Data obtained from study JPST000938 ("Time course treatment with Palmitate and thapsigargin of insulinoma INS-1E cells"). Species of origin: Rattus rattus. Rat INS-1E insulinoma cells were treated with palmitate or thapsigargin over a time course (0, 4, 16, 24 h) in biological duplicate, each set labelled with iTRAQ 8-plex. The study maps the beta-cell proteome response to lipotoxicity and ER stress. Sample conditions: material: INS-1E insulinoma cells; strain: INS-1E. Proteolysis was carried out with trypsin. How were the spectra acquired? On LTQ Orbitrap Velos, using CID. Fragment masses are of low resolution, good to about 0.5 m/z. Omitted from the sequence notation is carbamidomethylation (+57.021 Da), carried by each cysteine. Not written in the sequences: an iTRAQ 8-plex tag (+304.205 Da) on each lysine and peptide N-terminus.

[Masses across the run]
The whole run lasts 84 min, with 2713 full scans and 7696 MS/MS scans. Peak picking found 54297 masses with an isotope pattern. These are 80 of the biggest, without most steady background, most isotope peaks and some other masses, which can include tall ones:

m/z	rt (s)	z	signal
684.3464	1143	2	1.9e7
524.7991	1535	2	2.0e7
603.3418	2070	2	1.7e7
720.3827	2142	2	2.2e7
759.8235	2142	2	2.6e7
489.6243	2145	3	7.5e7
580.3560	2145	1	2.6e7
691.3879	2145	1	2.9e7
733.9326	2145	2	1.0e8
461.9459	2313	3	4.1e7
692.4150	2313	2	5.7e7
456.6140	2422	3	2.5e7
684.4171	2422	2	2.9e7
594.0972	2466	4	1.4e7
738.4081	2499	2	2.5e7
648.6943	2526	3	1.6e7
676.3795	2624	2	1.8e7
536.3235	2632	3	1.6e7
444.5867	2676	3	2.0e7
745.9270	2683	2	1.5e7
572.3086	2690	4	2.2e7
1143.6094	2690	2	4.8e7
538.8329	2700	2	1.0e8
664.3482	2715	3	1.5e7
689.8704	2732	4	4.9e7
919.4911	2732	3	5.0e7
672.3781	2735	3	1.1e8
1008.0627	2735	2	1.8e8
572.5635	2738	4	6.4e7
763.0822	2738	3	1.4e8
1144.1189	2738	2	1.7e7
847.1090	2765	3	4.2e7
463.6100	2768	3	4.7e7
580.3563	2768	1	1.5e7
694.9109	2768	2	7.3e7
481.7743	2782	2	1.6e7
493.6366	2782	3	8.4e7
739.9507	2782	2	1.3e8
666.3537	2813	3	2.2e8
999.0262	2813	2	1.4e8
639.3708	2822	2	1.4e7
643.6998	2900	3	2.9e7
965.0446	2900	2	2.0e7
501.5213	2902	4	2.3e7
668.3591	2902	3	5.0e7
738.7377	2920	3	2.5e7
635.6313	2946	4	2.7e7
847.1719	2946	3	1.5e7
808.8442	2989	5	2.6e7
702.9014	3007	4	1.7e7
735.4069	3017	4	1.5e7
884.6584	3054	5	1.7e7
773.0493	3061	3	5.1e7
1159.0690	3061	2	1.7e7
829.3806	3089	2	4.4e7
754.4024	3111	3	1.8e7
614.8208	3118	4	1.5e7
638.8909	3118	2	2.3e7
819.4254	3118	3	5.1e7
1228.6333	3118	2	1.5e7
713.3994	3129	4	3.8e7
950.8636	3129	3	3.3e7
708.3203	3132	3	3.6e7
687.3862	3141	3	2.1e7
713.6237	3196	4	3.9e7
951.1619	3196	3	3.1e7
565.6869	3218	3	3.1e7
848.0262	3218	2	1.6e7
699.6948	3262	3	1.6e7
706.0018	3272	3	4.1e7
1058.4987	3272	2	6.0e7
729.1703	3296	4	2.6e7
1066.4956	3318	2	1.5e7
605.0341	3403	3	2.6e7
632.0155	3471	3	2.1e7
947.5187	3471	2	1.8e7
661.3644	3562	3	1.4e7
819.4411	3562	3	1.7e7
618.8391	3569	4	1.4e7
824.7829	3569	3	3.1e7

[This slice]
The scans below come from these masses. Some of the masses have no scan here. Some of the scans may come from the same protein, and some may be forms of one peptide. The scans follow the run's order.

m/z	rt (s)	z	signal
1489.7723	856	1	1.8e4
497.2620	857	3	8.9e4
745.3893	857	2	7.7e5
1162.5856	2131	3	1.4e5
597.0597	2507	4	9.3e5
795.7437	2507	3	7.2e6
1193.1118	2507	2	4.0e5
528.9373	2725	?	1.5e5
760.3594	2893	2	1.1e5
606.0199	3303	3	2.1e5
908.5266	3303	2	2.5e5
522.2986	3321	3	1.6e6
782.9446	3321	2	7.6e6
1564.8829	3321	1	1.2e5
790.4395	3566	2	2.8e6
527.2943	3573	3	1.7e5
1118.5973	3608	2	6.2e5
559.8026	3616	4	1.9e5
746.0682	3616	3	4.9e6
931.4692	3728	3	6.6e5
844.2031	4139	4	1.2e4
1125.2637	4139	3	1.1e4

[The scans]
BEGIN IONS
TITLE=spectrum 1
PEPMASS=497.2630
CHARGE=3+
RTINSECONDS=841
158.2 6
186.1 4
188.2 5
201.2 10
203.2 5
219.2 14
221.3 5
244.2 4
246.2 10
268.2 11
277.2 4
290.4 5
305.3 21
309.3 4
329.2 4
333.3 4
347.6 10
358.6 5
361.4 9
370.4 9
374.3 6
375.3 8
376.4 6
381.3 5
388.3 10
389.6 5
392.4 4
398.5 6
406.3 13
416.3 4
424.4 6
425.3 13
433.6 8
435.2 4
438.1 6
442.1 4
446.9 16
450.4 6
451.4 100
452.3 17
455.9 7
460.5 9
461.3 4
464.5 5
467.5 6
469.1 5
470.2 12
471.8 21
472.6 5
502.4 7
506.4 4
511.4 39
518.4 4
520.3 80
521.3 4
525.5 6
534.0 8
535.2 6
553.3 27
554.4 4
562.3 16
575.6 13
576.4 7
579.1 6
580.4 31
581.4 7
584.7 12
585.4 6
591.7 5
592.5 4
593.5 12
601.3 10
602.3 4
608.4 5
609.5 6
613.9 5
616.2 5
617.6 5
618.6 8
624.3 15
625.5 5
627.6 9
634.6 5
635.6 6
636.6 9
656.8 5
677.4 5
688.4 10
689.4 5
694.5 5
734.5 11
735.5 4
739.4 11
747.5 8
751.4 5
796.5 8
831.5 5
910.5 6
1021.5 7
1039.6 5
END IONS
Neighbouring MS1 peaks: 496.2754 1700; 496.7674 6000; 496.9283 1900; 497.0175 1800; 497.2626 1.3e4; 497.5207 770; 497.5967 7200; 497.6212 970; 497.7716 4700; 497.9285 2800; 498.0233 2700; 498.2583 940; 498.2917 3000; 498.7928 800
Best match: TM[Oxidation]ADGNEK [99%]
Peak assignments:
b4-H2O++: 361.4
b4++: 370.4
b1+: 406.3
b6-H2O++: 446.9
y1+: 451.4
y1+ 13C: 452.3
b7-H2O++: 511.4
b7++: 520.3
y7-H2O++: 534.0
b2+: 553.3
b2+ 13C: 554.4
y2-H2O+: 562.3
y2+: 580.4
y2+ 13C: 581.4
b3+: 624.3
y3-NH3+: 677.4
y3+: 694.5
y4-NH3+: 734.5
y4-NH3+ 13C: 735.5
b4+: 739.4
y4+: 751.4
b6+: 910.5
b7+: 1039.6

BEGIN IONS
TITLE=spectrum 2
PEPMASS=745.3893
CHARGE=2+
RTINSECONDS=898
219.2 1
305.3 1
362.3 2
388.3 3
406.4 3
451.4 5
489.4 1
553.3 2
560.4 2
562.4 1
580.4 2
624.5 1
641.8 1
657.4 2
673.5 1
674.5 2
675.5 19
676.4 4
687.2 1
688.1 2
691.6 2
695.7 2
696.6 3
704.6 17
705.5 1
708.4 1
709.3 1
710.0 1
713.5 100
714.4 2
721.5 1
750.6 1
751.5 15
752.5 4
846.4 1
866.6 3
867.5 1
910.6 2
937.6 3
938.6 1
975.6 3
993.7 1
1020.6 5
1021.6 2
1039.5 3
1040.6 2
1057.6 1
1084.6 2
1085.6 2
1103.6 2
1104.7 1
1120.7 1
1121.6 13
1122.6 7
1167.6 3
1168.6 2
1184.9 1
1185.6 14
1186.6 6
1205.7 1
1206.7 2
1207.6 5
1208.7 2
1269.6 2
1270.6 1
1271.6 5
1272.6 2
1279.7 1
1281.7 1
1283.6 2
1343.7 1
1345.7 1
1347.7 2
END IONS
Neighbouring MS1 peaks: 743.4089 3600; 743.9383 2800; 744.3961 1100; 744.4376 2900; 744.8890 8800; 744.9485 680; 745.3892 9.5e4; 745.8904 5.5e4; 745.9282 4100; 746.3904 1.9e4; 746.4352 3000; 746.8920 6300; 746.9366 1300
The same neutral mass as scan 1, at another charge. Recurring here: that scan's b1+, b7+, y1+ and y4+.
Best match: TM[Oxidation]ADGNEK [90%]
Peak assignments:
b1+: 406.4
y1+: 451.4
y4+: 751.5
y4+ 13C: 752.5
y5+: 866.6
y5+ 13C: 867.5
y6+: 937.6
y6+ 13C: 938.6
b7+: 1039.5
b7+ 13C: 1040.6
y7+: 1084.6
y7+ 13C: 1085.6

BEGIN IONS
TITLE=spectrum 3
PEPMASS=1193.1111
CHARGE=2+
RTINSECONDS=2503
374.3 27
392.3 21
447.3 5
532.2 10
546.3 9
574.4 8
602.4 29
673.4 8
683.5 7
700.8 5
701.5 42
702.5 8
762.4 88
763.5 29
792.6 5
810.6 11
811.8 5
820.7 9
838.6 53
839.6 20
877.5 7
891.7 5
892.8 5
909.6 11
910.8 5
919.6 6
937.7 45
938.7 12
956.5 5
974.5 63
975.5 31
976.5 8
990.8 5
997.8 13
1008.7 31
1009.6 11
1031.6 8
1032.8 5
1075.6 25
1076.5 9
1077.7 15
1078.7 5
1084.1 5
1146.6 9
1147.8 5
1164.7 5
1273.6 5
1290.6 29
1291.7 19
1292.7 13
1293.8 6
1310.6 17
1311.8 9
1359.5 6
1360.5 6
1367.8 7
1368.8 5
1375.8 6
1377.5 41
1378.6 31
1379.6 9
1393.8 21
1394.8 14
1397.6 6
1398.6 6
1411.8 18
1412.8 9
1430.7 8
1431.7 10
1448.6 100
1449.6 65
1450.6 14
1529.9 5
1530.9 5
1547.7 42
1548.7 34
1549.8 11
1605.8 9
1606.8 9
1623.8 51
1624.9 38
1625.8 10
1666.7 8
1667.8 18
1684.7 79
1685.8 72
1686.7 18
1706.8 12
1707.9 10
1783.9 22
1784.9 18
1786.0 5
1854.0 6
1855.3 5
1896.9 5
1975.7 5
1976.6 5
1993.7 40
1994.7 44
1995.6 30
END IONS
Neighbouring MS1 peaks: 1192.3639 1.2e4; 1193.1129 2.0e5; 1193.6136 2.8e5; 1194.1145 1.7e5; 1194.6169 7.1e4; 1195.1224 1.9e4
Best match: SPLVHVASSQTPDTEEDLR [99%]
Peak assignments:
b1+: 392.3
y4+: 532.2
a3+: 574.4
b3+: 602.4
a4+: 673.4
b4-H2O+: 683.5
b4+: 701.5
b4+ 13C: 702.5
y6+: 762.4
y6+ 13C: 763.5
a5+: 810.6
b5-H2O+: 820.7
b5+: 838.6
b5+ 13C: 839.6
y7+: 877.5
a6+: 909.6
b6-H2O+: 919.6
b6+: 937.7
b6+ 13C: 938.7
y8-H2O+: 956.5
y8+: 974.5
y8+ 13C: 975.5
b7-H2O+: 990.8
y18++: 997.8
b7+: 1008.7
b7+ 13C: 1009.6
y9+: 1075.6
y9+ 13C: 1076.5
b8-H2O+: 1077.7
b8-H2O+ 13C: 1078.7
b9-H2O+: 1164.7
y11-NH3+: 1273.6
y11+: 1290.6
y11+ 13C: 1291.7
b10+: 1310.6
b10+ 13C: 1311.8
y12-H2O+: 1359.5
y12-NH3+: 1360.5
y12+: 1377.5
y12+ 13C: 1378.6
b11-H2O+: 1393.8
b11+: 1411.8
b11+ 13C: 1412.8
y13-H2O+: 1430.7
y13-NH3+: 1431.7
y13+: 1448.6
y13+ 13C: 1449.6
y14-H2O+: 1529.9
y14-H2O+ 13C: 1530.9
y14+: 1547.7
y14+ 13C: 1548.7
b13-H2O+: 1605.8
b13-NH3+: 1606.8
b13+: 1623.8
b13+ 13C: 1624.9
y15-H2O+: 1666.7
y15-NH3+: 1667.8
y15+: 1684.7
y15+ 13C: 1685.8
b14-H2O+: 1706.8
y16+: 1783.9
y16+ 13C: 1784.9
b15+: 1854.0
y17+: 1896.9
y18+: 1993.7
y18+ 13C: 1994.7

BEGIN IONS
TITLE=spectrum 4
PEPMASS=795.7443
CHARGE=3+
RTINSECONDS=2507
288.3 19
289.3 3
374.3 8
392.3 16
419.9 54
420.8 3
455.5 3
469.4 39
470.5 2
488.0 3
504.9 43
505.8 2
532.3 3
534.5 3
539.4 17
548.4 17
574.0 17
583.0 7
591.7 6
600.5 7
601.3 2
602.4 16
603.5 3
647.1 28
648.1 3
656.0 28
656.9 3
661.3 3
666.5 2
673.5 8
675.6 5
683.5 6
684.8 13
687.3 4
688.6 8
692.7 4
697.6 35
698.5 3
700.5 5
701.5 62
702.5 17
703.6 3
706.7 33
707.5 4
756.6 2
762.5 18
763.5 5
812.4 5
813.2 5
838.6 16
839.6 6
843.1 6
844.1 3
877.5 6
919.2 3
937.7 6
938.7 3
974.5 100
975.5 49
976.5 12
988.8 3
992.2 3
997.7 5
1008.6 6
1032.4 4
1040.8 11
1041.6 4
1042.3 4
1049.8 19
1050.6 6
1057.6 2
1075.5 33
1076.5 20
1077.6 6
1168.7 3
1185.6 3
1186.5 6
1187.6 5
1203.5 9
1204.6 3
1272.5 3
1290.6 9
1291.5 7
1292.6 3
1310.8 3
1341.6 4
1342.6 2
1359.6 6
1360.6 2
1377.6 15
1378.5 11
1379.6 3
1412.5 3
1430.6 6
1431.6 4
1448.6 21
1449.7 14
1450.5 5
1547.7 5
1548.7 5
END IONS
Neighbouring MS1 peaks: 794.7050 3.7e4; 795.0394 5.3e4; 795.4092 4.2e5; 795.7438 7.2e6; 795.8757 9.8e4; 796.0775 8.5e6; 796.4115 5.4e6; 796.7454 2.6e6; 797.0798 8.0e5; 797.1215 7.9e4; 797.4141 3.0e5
The same neutral mass as scan 3, at another charge and at about the same time. Shared peaks include that scan's y7+, y8+, y9+, y11+, y12+, y13+, y14+ and y18++.
Best match: SPLVHVASSQTPDTEEDLR [99%]
Peak assignments:
y2+: 288.3
b1+: 392.3
b5++: 419.9
b6++: 469.4
b7++: 504.9
y4+: 532.3
b8-H2O++: 539.4
b8++: 548.4
b3+ or y10++: 602.4
b10-H2O++: 647.1
b10++: 656.0
y5+: 661.3
b4-H2O+: 683.5
b11-H2O++: 697.6
b4+: 701.5
b4+ 13C: 702.5
b11++: 706.7
y6+: 762.5
y6+ 13C: 763.5
b5+: 838.6
b5+ 13C: 839.6
y7+: 877.5
b6+: 937.7
b6+ 13C: 938.7
y8+: 974.5
y8+ 13C: 975.5
b16++: 992.2
y18++: 997.7
b7+: 1008.6
b17++: 1049.8
y9+: 1075.5
y9+ 13C: 1076.5
y10-H2O+: 1185.6
y10+: 1203.5
y10+ 13C: 1204.6
y11+: 1290.6
y11+ 13C: 1291.5
b10+: 1310.8
y12+: 1377.6
y12+ 13C: 1378.5
y13-H2O+: 1430.6
y13-H2O+ 13C: 1431.6
y13+: 1448.6
y13+ 13C: 1449.7
y14+: 1547.7
y14+ 13C: 1548.7

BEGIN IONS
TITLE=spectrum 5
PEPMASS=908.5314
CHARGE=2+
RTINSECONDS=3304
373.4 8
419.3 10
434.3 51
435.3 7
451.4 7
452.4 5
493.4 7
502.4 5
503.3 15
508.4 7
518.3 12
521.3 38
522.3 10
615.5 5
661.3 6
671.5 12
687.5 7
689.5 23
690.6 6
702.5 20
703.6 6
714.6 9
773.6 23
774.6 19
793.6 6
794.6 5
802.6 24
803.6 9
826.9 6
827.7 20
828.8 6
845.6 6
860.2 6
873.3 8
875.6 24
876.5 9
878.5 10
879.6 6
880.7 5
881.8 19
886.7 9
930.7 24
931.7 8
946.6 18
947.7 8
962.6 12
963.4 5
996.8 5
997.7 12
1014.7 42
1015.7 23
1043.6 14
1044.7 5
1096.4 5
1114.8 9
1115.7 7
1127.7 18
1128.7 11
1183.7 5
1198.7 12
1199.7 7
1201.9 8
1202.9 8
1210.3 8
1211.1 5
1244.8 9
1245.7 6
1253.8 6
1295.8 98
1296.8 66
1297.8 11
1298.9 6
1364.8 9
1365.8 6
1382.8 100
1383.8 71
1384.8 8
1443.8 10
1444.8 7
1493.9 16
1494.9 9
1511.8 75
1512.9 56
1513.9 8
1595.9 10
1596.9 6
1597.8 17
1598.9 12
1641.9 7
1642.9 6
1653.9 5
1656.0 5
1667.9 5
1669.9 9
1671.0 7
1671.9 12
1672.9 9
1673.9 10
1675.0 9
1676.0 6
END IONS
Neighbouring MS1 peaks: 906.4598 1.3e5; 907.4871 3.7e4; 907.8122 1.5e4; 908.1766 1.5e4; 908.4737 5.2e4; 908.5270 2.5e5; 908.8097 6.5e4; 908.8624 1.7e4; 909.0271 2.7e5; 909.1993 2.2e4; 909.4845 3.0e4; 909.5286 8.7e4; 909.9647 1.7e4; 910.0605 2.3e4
Best match: ESPAIQLASLEVVR [90%]
Peak assignments:
y3+: 373.4
b1+: 434.3
b1+ 13C: 435.3
a2+: 493.4
y4+: 502.4
b2-H2O+: 503.3
b2+: 521.3
b2+ 13C: 522.3
y5+: 615.5
b4-H2O+: 671.5
b4+: 689.5
b4+ 13C: 690.6
y6+: 702.5
y6+ 13C: 703.6
y7+: 773.6
b5+: 802.6
b5+ 13C: 803.6
y8+: 886.7
b6+: 930.7
b6+ 13C: 931.7
y9-H2O+: 996.8
y9+: 1014.7
y9+ 13C: 1015.7
b7+: 1043.6
b7+ 13C: 1044.7
b8+: 1114.8
b8+ 13C: 1115.7
y10+: 1127.7
y10+ 13C: 1128.7
b9-H2O+: 1183.7
y11+: 1198.7
y11+ 13C: 1199.7
y12+: 1295.8
y12+ 13C: 1296.8
y13+: 1382.8
y13+ 13C: 1383.8
b11+: 1443.8
b11+ 13C: 1444.8
b13+: 1641.9
b13+ 13C: 1642.9

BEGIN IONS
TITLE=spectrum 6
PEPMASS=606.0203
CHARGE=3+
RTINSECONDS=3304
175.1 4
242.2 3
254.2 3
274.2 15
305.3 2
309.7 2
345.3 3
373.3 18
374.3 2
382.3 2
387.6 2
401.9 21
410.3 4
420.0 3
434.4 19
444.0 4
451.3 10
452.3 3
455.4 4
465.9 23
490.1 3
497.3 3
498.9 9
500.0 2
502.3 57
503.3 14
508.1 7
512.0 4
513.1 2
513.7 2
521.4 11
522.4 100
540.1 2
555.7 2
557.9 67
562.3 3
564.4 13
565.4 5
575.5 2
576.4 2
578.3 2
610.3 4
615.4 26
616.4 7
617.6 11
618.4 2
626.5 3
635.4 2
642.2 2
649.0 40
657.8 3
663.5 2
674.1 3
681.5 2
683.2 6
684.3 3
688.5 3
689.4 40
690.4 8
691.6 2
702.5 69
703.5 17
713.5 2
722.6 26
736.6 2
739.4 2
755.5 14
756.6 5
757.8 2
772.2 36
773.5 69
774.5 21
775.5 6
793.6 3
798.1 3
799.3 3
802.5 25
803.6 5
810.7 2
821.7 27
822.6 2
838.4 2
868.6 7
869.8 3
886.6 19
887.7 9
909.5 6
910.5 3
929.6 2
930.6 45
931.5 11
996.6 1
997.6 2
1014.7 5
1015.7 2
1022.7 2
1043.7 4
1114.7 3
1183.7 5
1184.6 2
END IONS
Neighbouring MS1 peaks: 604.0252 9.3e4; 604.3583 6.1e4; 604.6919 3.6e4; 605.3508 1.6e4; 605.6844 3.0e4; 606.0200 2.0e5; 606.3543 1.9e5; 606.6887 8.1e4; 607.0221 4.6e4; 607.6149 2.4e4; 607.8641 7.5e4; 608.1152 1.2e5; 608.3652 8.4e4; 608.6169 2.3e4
The same neutral mass as scan 5, at another charge and at about the same time. The peaks in common include that scan's b8+, y3+, y4+, y5+, y6+, y7+, y8+ and y9+.
Best match: ESPAIQLASLEVVR [99%]
Peak assignments:
y1+: 175.1
y2+: 274.2
y3+: 373.3
y3+ 13C: 374.3
b5++: 401.9
b1+: 434.4
y8++: 444.0
b6++: 465.9
y9-H2O++: 498.9
y4+: 502.3
y9++: 508.1
b2+: 521.4
b7++: 522.4
b8++: 557.9
y10++: 564.4
y5+: 615.4
y5+ 13C: 616.4
b4+: 689.4
b4+ 13C: 690.4
y6+: 702.5
y6+ 13C: 703.5
b11++: 722.6
y7-H2O+: 755.5
y7-H2O+ 13C: 756.6
b12++: 772.2
y7+: 773.5
y7+ 13C: 774.5
b5+: 802.5
b5+ 13C: 803.6
b13++: 821.7
y8-H2O+: 868.6
y8-H2O+ 13C: 869.8
y8+: 886.6
y8+ 13C: 887.7
b6+: 930.6
b6+ 13C: 931.5
y9+: 1014.7
y9+ 13C: 1015.7
b7+: 1043.7
b8+: 1114.7
b9-H2O+: 1183.7
b9-H2O+ 13C: 1184.6

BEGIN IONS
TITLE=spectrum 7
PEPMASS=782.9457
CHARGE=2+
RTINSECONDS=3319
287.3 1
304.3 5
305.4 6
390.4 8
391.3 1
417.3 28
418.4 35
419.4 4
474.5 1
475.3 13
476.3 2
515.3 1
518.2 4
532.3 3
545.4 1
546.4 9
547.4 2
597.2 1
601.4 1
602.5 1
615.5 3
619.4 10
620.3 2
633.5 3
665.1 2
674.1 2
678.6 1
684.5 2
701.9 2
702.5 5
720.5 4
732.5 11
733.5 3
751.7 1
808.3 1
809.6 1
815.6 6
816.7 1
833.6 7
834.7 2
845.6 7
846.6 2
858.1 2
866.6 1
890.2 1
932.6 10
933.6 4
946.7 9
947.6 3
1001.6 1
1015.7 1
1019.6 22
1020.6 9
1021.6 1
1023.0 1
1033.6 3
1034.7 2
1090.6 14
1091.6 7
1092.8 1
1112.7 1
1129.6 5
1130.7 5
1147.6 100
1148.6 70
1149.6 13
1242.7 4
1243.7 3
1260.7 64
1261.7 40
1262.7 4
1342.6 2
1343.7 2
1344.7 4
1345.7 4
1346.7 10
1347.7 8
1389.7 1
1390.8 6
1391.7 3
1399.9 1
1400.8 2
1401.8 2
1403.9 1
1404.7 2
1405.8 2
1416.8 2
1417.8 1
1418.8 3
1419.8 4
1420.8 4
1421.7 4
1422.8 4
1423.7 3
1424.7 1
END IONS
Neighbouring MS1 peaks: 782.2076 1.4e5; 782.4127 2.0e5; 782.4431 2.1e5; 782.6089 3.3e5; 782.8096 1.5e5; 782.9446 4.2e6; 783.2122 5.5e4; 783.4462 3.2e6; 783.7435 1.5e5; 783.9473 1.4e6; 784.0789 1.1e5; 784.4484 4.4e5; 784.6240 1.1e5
Best match: IGASSLLSDIER [99%]
Peak assignments:
y2+: 304.3
a1+: 390.4
y3+: 417.3
b1+: 418.4
b1+ 13C: 419.4
b2+: 475.3
b2+ 13C: 476.3
y4+: 532.3
b3+: 546.4
b3+ 13C: 547.4
b4-H2O+: 615.5
y5+: 619.4
y5+ 13C: 620.3
b4+: 633.5
b5-H2O+: 702.5
b5+: 720.5
y6+: 732.5
y6+ 13C: 733.5
b6-H2O+: 815.6
b6-H2O+ 13C: 816.7
b6+: 833.6
b6+ 13C: 834.7
y7+: 845.6
y7+ 13C: 846.6
y8+: 932.6
y8+ 13C: 933.6
b7+: 946.7
b7+ 13C: 947.6
y9+: 1019.6
y9+ 13C: 1020.6
b8+: 1033.6
b8+ 13C: 1034.7
y10+: 1090.6
y10+ 13C: 1091.6
y11-H2O+: 1129.6
y11+: 1147.6
b11+: 1390.8
b11+ 13C: 1391.7

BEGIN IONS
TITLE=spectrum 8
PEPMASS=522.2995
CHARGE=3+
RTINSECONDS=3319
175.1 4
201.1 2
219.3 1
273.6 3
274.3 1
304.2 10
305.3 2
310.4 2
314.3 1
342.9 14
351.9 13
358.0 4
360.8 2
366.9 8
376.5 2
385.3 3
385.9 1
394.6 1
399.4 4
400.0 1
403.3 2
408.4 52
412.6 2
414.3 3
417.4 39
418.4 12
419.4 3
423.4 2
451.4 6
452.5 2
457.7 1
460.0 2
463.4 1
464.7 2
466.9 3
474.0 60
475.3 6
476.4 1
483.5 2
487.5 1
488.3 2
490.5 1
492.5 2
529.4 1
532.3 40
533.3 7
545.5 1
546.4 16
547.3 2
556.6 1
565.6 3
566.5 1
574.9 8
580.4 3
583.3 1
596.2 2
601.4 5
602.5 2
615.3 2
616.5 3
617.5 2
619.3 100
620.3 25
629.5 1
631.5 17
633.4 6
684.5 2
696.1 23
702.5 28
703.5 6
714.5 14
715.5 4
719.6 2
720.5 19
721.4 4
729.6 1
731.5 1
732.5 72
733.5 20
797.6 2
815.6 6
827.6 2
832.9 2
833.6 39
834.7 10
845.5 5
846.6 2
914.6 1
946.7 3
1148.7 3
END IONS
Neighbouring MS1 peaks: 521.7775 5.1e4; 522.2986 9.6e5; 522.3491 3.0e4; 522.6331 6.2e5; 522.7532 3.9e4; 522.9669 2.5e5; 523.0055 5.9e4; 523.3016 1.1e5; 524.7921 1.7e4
The same neutral mass as scan 7, at another charge and at about the same time. Shared peaks include scan 7's b5+, b6+, b7+, y2+, y4+, y5+, y6+ and y7+.
Best match: IGASSLLSDIER [99%]
Peak assignments:
y1+: 175.1
y2+: 304.2
y6++: 366.9
y3-H2O+: 399.4
b6-H2O++: 408.4
y7-H2O++: 414.3
b6++ or y3+: 417.4
y7++: 423.4
y8++: 466.9
b7++: 474.0
b2+: 475.3
b2+ 13C: 476.4
y4+: 532.3
y4+ 13C: 533.3
b3+: 546.4
b3+ 13C: 547.3
y5-H2O+: 601.4
y5-H2O+ 13C: 602.5
y5+: 619.3
y5+ 13C: 620.3
b10++: 631.5
b4+: 633.4
b11++: 696.1
b5-H2O+: 702.5
b5-H2O+ 13C: 703.5
y6-H2O+: 714.5
b5+: 720.5
b5+ 13C: 721.4
y6+: 732.5
y6+ 13C: 733.5
b6-H2O+: 815.6
b6+: 833.6
b6+ 13C: 834.7
y7+: 845.5
y7+ 13C: 846.6
b7+: 946.7
b9+: 1148.7

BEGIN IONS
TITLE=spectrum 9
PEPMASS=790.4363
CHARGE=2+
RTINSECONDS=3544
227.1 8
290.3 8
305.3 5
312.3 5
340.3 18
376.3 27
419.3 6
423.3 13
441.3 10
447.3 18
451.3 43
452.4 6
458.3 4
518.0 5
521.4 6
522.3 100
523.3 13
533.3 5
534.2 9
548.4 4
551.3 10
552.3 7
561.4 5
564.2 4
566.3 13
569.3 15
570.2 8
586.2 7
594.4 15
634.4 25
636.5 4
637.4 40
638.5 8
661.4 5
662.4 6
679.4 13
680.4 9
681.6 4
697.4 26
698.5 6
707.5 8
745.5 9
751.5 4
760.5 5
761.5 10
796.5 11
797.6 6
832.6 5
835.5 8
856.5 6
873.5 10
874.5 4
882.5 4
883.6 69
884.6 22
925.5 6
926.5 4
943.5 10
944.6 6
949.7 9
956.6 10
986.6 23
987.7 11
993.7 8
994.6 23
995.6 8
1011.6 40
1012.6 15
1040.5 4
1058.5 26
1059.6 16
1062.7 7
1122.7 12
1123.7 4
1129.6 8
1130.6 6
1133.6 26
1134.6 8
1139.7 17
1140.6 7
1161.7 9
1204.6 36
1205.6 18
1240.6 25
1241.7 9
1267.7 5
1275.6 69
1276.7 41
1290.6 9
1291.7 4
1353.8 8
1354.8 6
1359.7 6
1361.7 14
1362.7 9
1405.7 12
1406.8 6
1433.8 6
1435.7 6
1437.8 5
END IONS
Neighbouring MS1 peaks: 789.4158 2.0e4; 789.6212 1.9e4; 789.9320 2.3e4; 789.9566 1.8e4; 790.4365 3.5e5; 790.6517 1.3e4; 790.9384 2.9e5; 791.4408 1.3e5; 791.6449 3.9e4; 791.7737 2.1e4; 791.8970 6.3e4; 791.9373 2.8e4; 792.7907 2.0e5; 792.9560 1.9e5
Best match: AAFLQNLVEDR [90%]
Peak assignments:
y2+: 290.3
b1+: 376.3
y3+: 419.3
b2+: 447.3
a3+: 566.3
b3+: 594.4
a4+: 679.4
b4+: 707.5
y6+: 745.5
b5+: 835.5
y7-NH3+: 856.5
y7+: 873.5
y7+ 13C: 874.5
b6+: 949.7
y8+: 986.6
y8+ 13C: 987.7
b7+: 1062.7
y9+: 1133.6
y9+ 13C: 1134.6
b8+: 1161.7
y10+: 1204.6
y10+ 13C: 1205.6
b9+: 1290.6
b9+ 13C: 1291.7
b10+: 1405.7
b10+ 13C: 1406.8

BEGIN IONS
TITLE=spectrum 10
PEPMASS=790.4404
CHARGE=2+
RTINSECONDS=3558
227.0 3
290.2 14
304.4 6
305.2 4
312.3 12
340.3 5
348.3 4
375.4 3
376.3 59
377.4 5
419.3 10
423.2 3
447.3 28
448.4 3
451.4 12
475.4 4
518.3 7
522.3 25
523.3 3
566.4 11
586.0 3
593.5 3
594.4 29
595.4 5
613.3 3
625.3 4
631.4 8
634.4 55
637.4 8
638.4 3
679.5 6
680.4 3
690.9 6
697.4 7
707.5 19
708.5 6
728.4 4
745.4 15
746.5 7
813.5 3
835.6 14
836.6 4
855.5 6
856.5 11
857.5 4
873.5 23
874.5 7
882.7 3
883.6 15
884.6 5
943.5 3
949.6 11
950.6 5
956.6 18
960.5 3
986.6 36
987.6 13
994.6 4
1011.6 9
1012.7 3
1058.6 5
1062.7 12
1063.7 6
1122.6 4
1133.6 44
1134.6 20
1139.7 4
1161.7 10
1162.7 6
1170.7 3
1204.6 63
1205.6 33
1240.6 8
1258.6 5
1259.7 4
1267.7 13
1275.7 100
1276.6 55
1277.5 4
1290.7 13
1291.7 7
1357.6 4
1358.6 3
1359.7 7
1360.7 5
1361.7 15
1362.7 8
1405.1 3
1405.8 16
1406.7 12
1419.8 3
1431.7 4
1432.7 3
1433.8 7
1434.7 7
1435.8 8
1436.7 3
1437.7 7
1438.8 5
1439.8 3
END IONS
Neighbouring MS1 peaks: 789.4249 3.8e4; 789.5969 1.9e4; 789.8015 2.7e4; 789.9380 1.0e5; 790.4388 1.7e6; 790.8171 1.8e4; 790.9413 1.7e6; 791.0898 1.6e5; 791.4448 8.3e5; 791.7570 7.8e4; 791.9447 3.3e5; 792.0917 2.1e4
The same precursor as scan 9 and at about the same time. Shared peaks include that scan's b9+, b10+, y2+, y6+, y7+, y8+, y9+ and y10+.
Best match: AAFLQNLVEDR [99%]
Peak assignments:
y2+: 290.2
a1+: 348.3
b1+: 376.3
b1+ 13C: 377.4
a2+ or y3+: 419.3
b2+: 447.3
b2+ 13C: 448.4
y4+: 518.3
a3+: 566.4
b3+: 594.4
b3+ 13C: 595.4
y5-H2O+: 613.3
y5+: 631.4
a4+: 679.5
b4+: 707.5
b4+ 13C: 708.5
y6-NH3+: 728.4
y6+: 745.4
y6+ 13C: 746.5
b5+: 835.6
b5+ 13C: 836.6
y7-H2O+: 855.5
y7-NH3+: 856.5
y7-NH3+ 13C: 857.5
y7+: 873.5
y7+ 13C: 874.5
b6+: 949.6
b6+ 13C: 950.6
y8+: 986.6
y8+ 13C: 987.6
b7+: 1062.7
b7+ 13C: 1063.7
y9+: 1133.6
y9+ 13C: 1134.6
b8+: 1161.7
b8+ 13C: 1162.7
y10+: 1204.6
y10+ 13C: 1205.6
b9+: 1290.7
b9+ 13C: 1291.7
b10+: 1405.8
b10+ 13C: 1406.7

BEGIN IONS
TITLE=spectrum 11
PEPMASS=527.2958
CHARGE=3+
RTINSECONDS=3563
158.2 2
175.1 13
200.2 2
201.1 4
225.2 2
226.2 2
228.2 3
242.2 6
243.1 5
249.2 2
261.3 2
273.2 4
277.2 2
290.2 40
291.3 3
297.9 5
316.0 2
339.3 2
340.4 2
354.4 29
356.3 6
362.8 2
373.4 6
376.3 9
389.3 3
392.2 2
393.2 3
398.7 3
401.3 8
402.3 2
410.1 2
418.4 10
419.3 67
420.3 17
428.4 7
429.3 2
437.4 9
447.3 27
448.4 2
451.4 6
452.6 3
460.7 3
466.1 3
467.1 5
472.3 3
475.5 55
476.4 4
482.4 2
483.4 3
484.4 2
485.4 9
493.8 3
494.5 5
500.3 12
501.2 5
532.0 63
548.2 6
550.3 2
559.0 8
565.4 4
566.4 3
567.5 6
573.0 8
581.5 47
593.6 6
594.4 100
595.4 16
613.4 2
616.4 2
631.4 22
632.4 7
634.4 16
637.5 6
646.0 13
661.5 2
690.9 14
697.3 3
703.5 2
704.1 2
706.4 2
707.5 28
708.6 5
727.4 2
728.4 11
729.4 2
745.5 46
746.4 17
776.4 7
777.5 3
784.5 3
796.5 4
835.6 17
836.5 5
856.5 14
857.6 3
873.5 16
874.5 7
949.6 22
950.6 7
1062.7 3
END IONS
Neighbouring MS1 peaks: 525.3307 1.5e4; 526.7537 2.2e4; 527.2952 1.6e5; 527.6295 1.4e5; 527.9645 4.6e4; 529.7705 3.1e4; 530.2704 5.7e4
Same neutral mass as scan 10, in a different charge state and at about the same time. The peaks in common include that scan's b4+, b5+, b6+, b7+, y2+, y5+, y6+ and y7+.
Best match: AAFLQNLVEDR [99%]
Peak assignments:
y1-NH3+: 158.2
y1+: 175.1
y2-NH3+: 273.2
y2+: 290.2
b4++: 354.4
y6++: 373.4
b1+: 376.3
y3-H2O+: 401.3
y3-H2O+ 13C: 402.3
b5++: 418.4
y3+: 419.3
y3+ 13C: 420.3
y7++: 437.4
b2+: 447.3
b2+ 13C: 448.4
b6++: 475.5
y8++: 493.8
y4-H2O+: 500.3
y4-H2O+ 13C: 501.2
b7++: 532.0
y9++: 567.5
b8++: 581.5
b3+: 594.4
b3+ 13C: 595.4
y5+: 631.4
y5+ 13C: 632.4
b9++: 646.0
b10++: 703.5
b4+: 707.5
b4+ 13C: 708.6
y6-NH3+: 728.4
y6-NH3+ 13C: 729.4
y6+: 745.5
y6+ 13C: 746.4
b5+: 835.6
b5+ 13C: 836.5
y7-NH3+: 856.5
y7-NH3+ 13C: 857.6
y7+: 873.5
y7+ 13C: 874.5
b6+: 949.6
b6+ 13C: 950.6
b7+: 1062.7

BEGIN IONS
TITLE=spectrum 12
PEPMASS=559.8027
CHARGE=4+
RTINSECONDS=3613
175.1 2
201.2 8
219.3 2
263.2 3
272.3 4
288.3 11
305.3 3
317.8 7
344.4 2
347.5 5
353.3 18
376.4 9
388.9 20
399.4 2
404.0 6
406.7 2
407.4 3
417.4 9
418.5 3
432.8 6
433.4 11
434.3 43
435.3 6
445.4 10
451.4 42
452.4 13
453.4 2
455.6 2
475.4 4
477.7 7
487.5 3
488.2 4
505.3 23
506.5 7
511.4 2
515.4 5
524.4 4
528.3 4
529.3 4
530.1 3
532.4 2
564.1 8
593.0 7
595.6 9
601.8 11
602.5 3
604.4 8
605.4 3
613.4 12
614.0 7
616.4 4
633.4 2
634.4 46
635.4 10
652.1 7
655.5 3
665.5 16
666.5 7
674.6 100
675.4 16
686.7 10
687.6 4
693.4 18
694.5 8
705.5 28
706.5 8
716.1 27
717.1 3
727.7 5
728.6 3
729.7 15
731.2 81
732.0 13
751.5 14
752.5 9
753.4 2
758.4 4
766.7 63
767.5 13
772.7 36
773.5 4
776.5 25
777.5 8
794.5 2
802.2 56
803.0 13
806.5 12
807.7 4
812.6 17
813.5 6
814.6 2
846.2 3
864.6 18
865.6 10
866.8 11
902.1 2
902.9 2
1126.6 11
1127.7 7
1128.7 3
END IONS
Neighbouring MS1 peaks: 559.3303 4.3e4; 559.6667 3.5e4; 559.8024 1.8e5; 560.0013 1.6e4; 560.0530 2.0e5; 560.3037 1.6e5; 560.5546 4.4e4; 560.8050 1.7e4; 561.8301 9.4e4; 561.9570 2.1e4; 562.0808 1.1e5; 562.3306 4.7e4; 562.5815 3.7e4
Best match: EAEAAIYHLQLFEELR [99%]
Peak assignments:
y1+: 175.1
y2+: 288.3
b4++: 353.3
y3+: 417.4
y3+ 13C: 418.5
b1+: 434.3
b1+ 13C: 435.3
b6++: 445.4
b2+: 505.3
b2+ 13C: 506.5
y8++: 524.4
y9++: 593.0
b8++: 595.6
y15+++: 601.8
b3-H2O+: 616.4
b3+: 634.4
b3+ 13C: 635.4
y10-H2O++: 665.5
y10++: 674.6
y5+: 693.4
y5+ 13C: 694.5
b4+: 705.5
b4+ 13C: 706.5
b10++: 716.1
y11++: 731.2
y12++: 766.7
b11++: 772.7
b5+: 776.5
b5+ 13C: 777.5
y13++: 802.2
y6+: 806.5
y6+ 13C: 807.7
y14++: 866.8

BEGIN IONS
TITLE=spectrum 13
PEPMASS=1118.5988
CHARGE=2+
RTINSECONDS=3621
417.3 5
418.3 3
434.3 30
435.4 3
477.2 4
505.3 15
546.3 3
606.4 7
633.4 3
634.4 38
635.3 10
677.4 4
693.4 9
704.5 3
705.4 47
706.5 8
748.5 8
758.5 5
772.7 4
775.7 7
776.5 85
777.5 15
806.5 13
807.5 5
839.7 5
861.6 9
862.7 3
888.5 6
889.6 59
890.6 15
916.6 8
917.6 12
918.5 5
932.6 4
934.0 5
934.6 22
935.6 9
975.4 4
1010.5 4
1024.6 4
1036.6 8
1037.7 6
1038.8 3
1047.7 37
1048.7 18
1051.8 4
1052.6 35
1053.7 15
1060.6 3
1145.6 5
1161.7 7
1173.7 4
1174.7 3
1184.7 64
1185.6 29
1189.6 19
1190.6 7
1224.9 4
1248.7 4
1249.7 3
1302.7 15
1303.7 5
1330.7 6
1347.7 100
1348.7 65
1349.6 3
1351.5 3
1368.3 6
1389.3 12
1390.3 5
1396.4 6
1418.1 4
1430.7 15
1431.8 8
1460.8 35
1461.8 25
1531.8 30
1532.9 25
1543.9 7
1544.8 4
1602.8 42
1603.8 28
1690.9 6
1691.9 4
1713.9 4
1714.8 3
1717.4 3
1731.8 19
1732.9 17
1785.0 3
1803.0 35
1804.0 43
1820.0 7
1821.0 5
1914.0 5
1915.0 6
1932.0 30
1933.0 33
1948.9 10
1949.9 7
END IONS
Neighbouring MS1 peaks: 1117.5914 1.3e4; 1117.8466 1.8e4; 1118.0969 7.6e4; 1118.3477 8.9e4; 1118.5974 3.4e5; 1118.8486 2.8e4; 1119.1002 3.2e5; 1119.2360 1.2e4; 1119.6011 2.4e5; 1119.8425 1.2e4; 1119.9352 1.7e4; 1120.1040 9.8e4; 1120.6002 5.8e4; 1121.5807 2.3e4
Same neutral mass as scan 12, at another charge and at about the same time. Recurring here: scan 12's b1+, b2+, b3+, b4+, b5+, y3+, y5+ and y6+.
Best match: EAEAAIYHLQLFEELR [99%]
Peak assignments:
y3+: 417.3
b1+: 434.3
b1+ 13C: 435.4
b2+: 505.3
y4+: 546.3
a3+: 606.4
b3+: 634.4
b3+ 13C: 635.3
a4+: 677.4
y5+: 693.4
b4+: 705.4
b4+ 13C: 706.5
a5+: 748.5
b5-H2O+: 758.5
b5+: 776.5
b5+ 13C: 777.5
y6+: 806.5
y6+ 13C: 807.5
a6+: 861.6
b6+: 889.6
b6+ 13C: 890.6
y7-H2O+: 916.6
y7-NH3+: 917.6
y7-NH3+ 13C: 918.5
y7+: 934.6
y7+ 13C: 935.6
a7+: 1024.6
y8+: 1047.7
y8+ 13C: 1048.7
b7+: 1052.6
b7+ 13C: 1053.7
a8+: 1161.7
y9+: 1184.7
y9+ 13C: 1185.6
b8+: 1189.6
b8+ 13C: 1190.6
b9+: 1302.7
b9+ 13C: 1303.7
y10-NH3+: 1330.7
y10+: 1347.7
y10+ 13C: 1348.7
b10+: 1430.7
b10+ 13C: 1431.8
y11+: 1460.8
y11+ 13C: 1461.8
y12+: 1531.8
y12+ 13C: 1532.9
b11+: 1543.9
b11+ 13C: 1544.8
y13+: 1602.8
y13+ 13C: 1603.8
b12+: 1690.9
b12+ 13C: 1691.9
y14-H2O+: 1713.9
y14+: 1731.8
y14+ 13C: 1732.9
y15-H2O+: 1785.0
y15+: 1803.0
y15+ 13C: 1804.0
b13+: 1820.0
b13+ 13C: 1821.0
b14+: 1948.9
b14+ 13C: 1949.9

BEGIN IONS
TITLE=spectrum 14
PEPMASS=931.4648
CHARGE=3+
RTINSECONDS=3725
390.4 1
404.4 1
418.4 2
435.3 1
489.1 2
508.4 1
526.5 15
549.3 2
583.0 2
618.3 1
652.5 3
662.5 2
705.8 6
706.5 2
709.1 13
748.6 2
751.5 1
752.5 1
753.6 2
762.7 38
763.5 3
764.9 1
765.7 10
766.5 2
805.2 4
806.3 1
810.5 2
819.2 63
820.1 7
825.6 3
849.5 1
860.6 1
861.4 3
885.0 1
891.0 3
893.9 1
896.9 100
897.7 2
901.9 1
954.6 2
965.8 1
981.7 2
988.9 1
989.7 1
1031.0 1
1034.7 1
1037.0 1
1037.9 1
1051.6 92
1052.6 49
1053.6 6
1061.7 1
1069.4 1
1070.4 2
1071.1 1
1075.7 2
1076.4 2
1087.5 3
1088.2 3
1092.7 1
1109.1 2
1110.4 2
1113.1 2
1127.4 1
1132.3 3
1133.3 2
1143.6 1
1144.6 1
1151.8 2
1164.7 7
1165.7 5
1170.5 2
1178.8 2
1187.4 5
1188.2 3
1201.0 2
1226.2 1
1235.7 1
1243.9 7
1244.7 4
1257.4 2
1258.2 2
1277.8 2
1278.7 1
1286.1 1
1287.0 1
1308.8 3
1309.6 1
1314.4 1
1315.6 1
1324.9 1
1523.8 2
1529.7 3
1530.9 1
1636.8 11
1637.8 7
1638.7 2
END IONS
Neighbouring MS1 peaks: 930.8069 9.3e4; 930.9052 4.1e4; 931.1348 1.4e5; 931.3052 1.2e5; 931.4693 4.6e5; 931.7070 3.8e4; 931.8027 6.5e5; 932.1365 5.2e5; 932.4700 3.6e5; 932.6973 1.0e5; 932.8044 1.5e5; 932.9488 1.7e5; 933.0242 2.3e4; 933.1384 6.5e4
Best match: unidentified

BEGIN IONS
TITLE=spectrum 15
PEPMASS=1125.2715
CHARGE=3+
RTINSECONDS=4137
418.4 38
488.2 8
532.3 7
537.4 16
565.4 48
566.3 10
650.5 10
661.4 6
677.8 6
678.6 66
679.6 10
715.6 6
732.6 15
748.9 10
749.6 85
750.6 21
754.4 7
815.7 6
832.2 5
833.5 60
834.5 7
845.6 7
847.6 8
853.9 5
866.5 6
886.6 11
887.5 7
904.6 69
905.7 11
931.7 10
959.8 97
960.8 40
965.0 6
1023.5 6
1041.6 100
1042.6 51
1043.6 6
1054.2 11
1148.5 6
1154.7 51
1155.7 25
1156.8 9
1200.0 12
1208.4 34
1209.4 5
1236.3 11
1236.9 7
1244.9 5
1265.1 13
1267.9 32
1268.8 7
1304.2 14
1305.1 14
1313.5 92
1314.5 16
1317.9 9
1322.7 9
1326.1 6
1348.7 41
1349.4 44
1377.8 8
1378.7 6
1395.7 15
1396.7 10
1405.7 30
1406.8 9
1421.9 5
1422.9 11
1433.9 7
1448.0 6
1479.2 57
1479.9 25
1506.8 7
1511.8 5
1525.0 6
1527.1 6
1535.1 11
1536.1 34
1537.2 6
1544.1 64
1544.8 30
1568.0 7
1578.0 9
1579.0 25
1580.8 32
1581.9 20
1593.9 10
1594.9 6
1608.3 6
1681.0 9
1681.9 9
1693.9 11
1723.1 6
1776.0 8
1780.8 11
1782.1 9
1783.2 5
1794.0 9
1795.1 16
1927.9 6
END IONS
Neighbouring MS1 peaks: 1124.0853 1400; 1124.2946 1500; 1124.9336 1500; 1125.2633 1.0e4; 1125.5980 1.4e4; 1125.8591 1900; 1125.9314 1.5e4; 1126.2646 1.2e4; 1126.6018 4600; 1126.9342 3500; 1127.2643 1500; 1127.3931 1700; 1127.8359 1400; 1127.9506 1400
Best match: LFLAPLPCTEFSLGQQLLHATAEEDLR [90%]
Peak assignments:
b1+: 418.4
y4+: 532.3
a2+: 537.4
b2+: 565.4
b2+ 13C: 566.3
a3+: 650.5
y5+: 661.4
b3+: 678.6
b3+ 13C: 679.6
y6+ or b4-NH3+: 732.6
b4+: 749.6
b4+ 13C: 750.6
y7+: 833.5
y7+ 13C: 834.5
y15++: 847.6
y8-H2O+: 886.6
y8+: 904.6
y8+ 13C: 905.7
a6+: 931.7
b6+: 959.8
b6+ 13C: 960.8
y9+: 1041.6
y9+ 13C: 1042.6
b16++: 1054.2
y10+: 1154.7
y10+ 13C: 1155.7
y21++: 1208.4
y22++: 1265.1
y11+: 1267.9
y11+ 13C: 1268.8
y23++: 1313.5
b9+: 1317.9
y24++: 1348.7
y12-H2O+: 1377.8
y12-H2O+ 13C: 1378.7
y12+: 1395.7
y12+ 13C: 1396.7
b23++: 1421.9
y26++: 1479.2
y13-NH3+: 1506.8
b25-H2O++: 1535.1
b25++: 1544.1
y14+: 1580.8
y14+ 13C: 1581.9
b11+: 1593.9
b11+ 13C: 1594.9
b12+: 1681.0
b12+ 13C: 1681.9
y15+: 1693.9
b13-H2O+: 1776.0
b13+: 1794.0

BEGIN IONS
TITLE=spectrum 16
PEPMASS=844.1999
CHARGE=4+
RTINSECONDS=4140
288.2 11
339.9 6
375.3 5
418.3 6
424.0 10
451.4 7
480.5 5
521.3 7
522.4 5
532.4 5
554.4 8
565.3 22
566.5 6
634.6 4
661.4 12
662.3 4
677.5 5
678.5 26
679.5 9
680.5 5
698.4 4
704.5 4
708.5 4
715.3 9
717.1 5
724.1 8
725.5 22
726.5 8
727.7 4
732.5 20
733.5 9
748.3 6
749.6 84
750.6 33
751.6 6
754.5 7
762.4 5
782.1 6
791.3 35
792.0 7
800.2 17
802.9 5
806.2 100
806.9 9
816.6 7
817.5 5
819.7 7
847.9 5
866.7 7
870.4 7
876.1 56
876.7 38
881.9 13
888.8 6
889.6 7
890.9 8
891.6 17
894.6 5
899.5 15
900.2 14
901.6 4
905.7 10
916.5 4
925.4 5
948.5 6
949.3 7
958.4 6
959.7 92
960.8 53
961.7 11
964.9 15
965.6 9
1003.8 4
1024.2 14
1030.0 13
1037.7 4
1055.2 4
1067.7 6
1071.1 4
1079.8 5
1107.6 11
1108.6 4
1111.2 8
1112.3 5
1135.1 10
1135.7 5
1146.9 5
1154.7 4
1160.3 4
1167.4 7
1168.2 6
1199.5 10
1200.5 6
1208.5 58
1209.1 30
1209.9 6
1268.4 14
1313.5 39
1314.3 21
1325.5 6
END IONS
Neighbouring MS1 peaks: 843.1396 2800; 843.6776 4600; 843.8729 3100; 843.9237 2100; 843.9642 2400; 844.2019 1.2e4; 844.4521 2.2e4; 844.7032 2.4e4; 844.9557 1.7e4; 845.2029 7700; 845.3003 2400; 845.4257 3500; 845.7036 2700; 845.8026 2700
The same neutral mass as scan 15, at another charge and at about the same time. Recurring here: that scan's b3+, b4+, b6+, y4+, y5+, y10+, y21++ and y23++.
Best match: LFLAPLPCTEFSLGQQLLHATAEEDLR [99%]
Peak assignments:
y2+: 288.2
b1+: 418.3
b5++: 424.0
y4+: 532.4
b2+ or y15+++: 565.3
y5+: 661.4
y5+ 13C: 662.3
b3+: 678.5
b3+ 13C: 679.5
b10++: 724.1
y6+ or b4-NH3+: 732.5
b4+: 749.6
b4+ 13C: 750.6
y13++: 762.4
y14++: 791.3
y21+++: 806.2
y23+++: 876.1
y16++: 890.9
y24+++: 899.5
b6+: 959.7
b6+ 13C: 960.8
y17++: 964.9
y10+: 1154.7
y21++: 1208.5
y23++: 1313.5

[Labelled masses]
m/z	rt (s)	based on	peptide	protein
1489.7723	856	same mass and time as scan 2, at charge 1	TM[Oxidation]ADGNEK	Ywhah
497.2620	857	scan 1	TM[Oxidation]ADGNEK	Ywhah
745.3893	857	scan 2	TM[Oxidation]ADGNEK	Ywhah
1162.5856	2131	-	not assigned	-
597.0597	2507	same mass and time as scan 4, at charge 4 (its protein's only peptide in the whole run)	SPLVHVASSQTPDTEEDLR	Gprin3 (rests on one peptide)
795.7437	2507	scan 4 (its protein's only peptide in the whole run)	SPLVHVASSQTPDTEEDLR	Gprin3 (rests on one peptide)
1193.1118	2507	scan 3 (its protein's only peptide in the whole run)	SPLVHVASSQTPDTEEDLR	Gprin3 (rests on one peptide)
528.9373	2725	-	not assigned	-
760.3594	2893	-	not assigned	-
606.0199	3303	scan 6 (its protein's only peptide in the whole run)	ESPAIQLASLEVVR	Heatr5a (rests on one peptide)
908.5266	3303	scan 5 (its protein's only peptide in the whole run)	ESPAIQLASLEVVR	Heatr5a (rests on one peptide)
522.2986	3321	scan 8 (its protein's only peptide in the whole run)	IGASSLLSDIER	Dera (rests on one peptide)
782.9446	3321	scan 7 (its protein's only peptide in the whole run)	IGASSLLSDIER	Dera (rests on one peptide)
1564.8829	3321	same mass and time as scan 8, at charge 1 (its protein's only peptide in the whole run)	IGASSLLSDIER	Dera (rests on one peptide)
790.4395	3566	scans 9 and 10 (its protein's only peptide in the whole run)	AAFLQNLVEDR	Sec24a (rests on one peptide)
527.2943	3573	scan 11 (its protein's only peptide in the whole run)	AAFLQNLVEDR	Sec24a (rests on one peptide)
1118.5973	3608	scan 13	EAEAAIYHLQLFEELR	a variant or close relative of Pkm
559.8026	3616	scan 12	EAEAAIYHLQLFEELR	a variant or close relative of Pkm
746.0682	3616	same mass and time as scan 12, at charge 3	EAEAAIYHLQLFEELR	a variant or close relative of Pkm
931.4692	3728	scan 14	not assigned	-
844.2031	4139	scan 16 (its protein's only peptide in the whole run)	LFLAPLPCTEFSLGQQLLHATAEEDLR	Agap1 (rests on one peptide)
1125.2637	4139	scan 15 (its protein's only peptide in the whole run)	LFLAPLPCTEFSLGQQLLHATAEEDLR	Agap1 (rests on one peptide)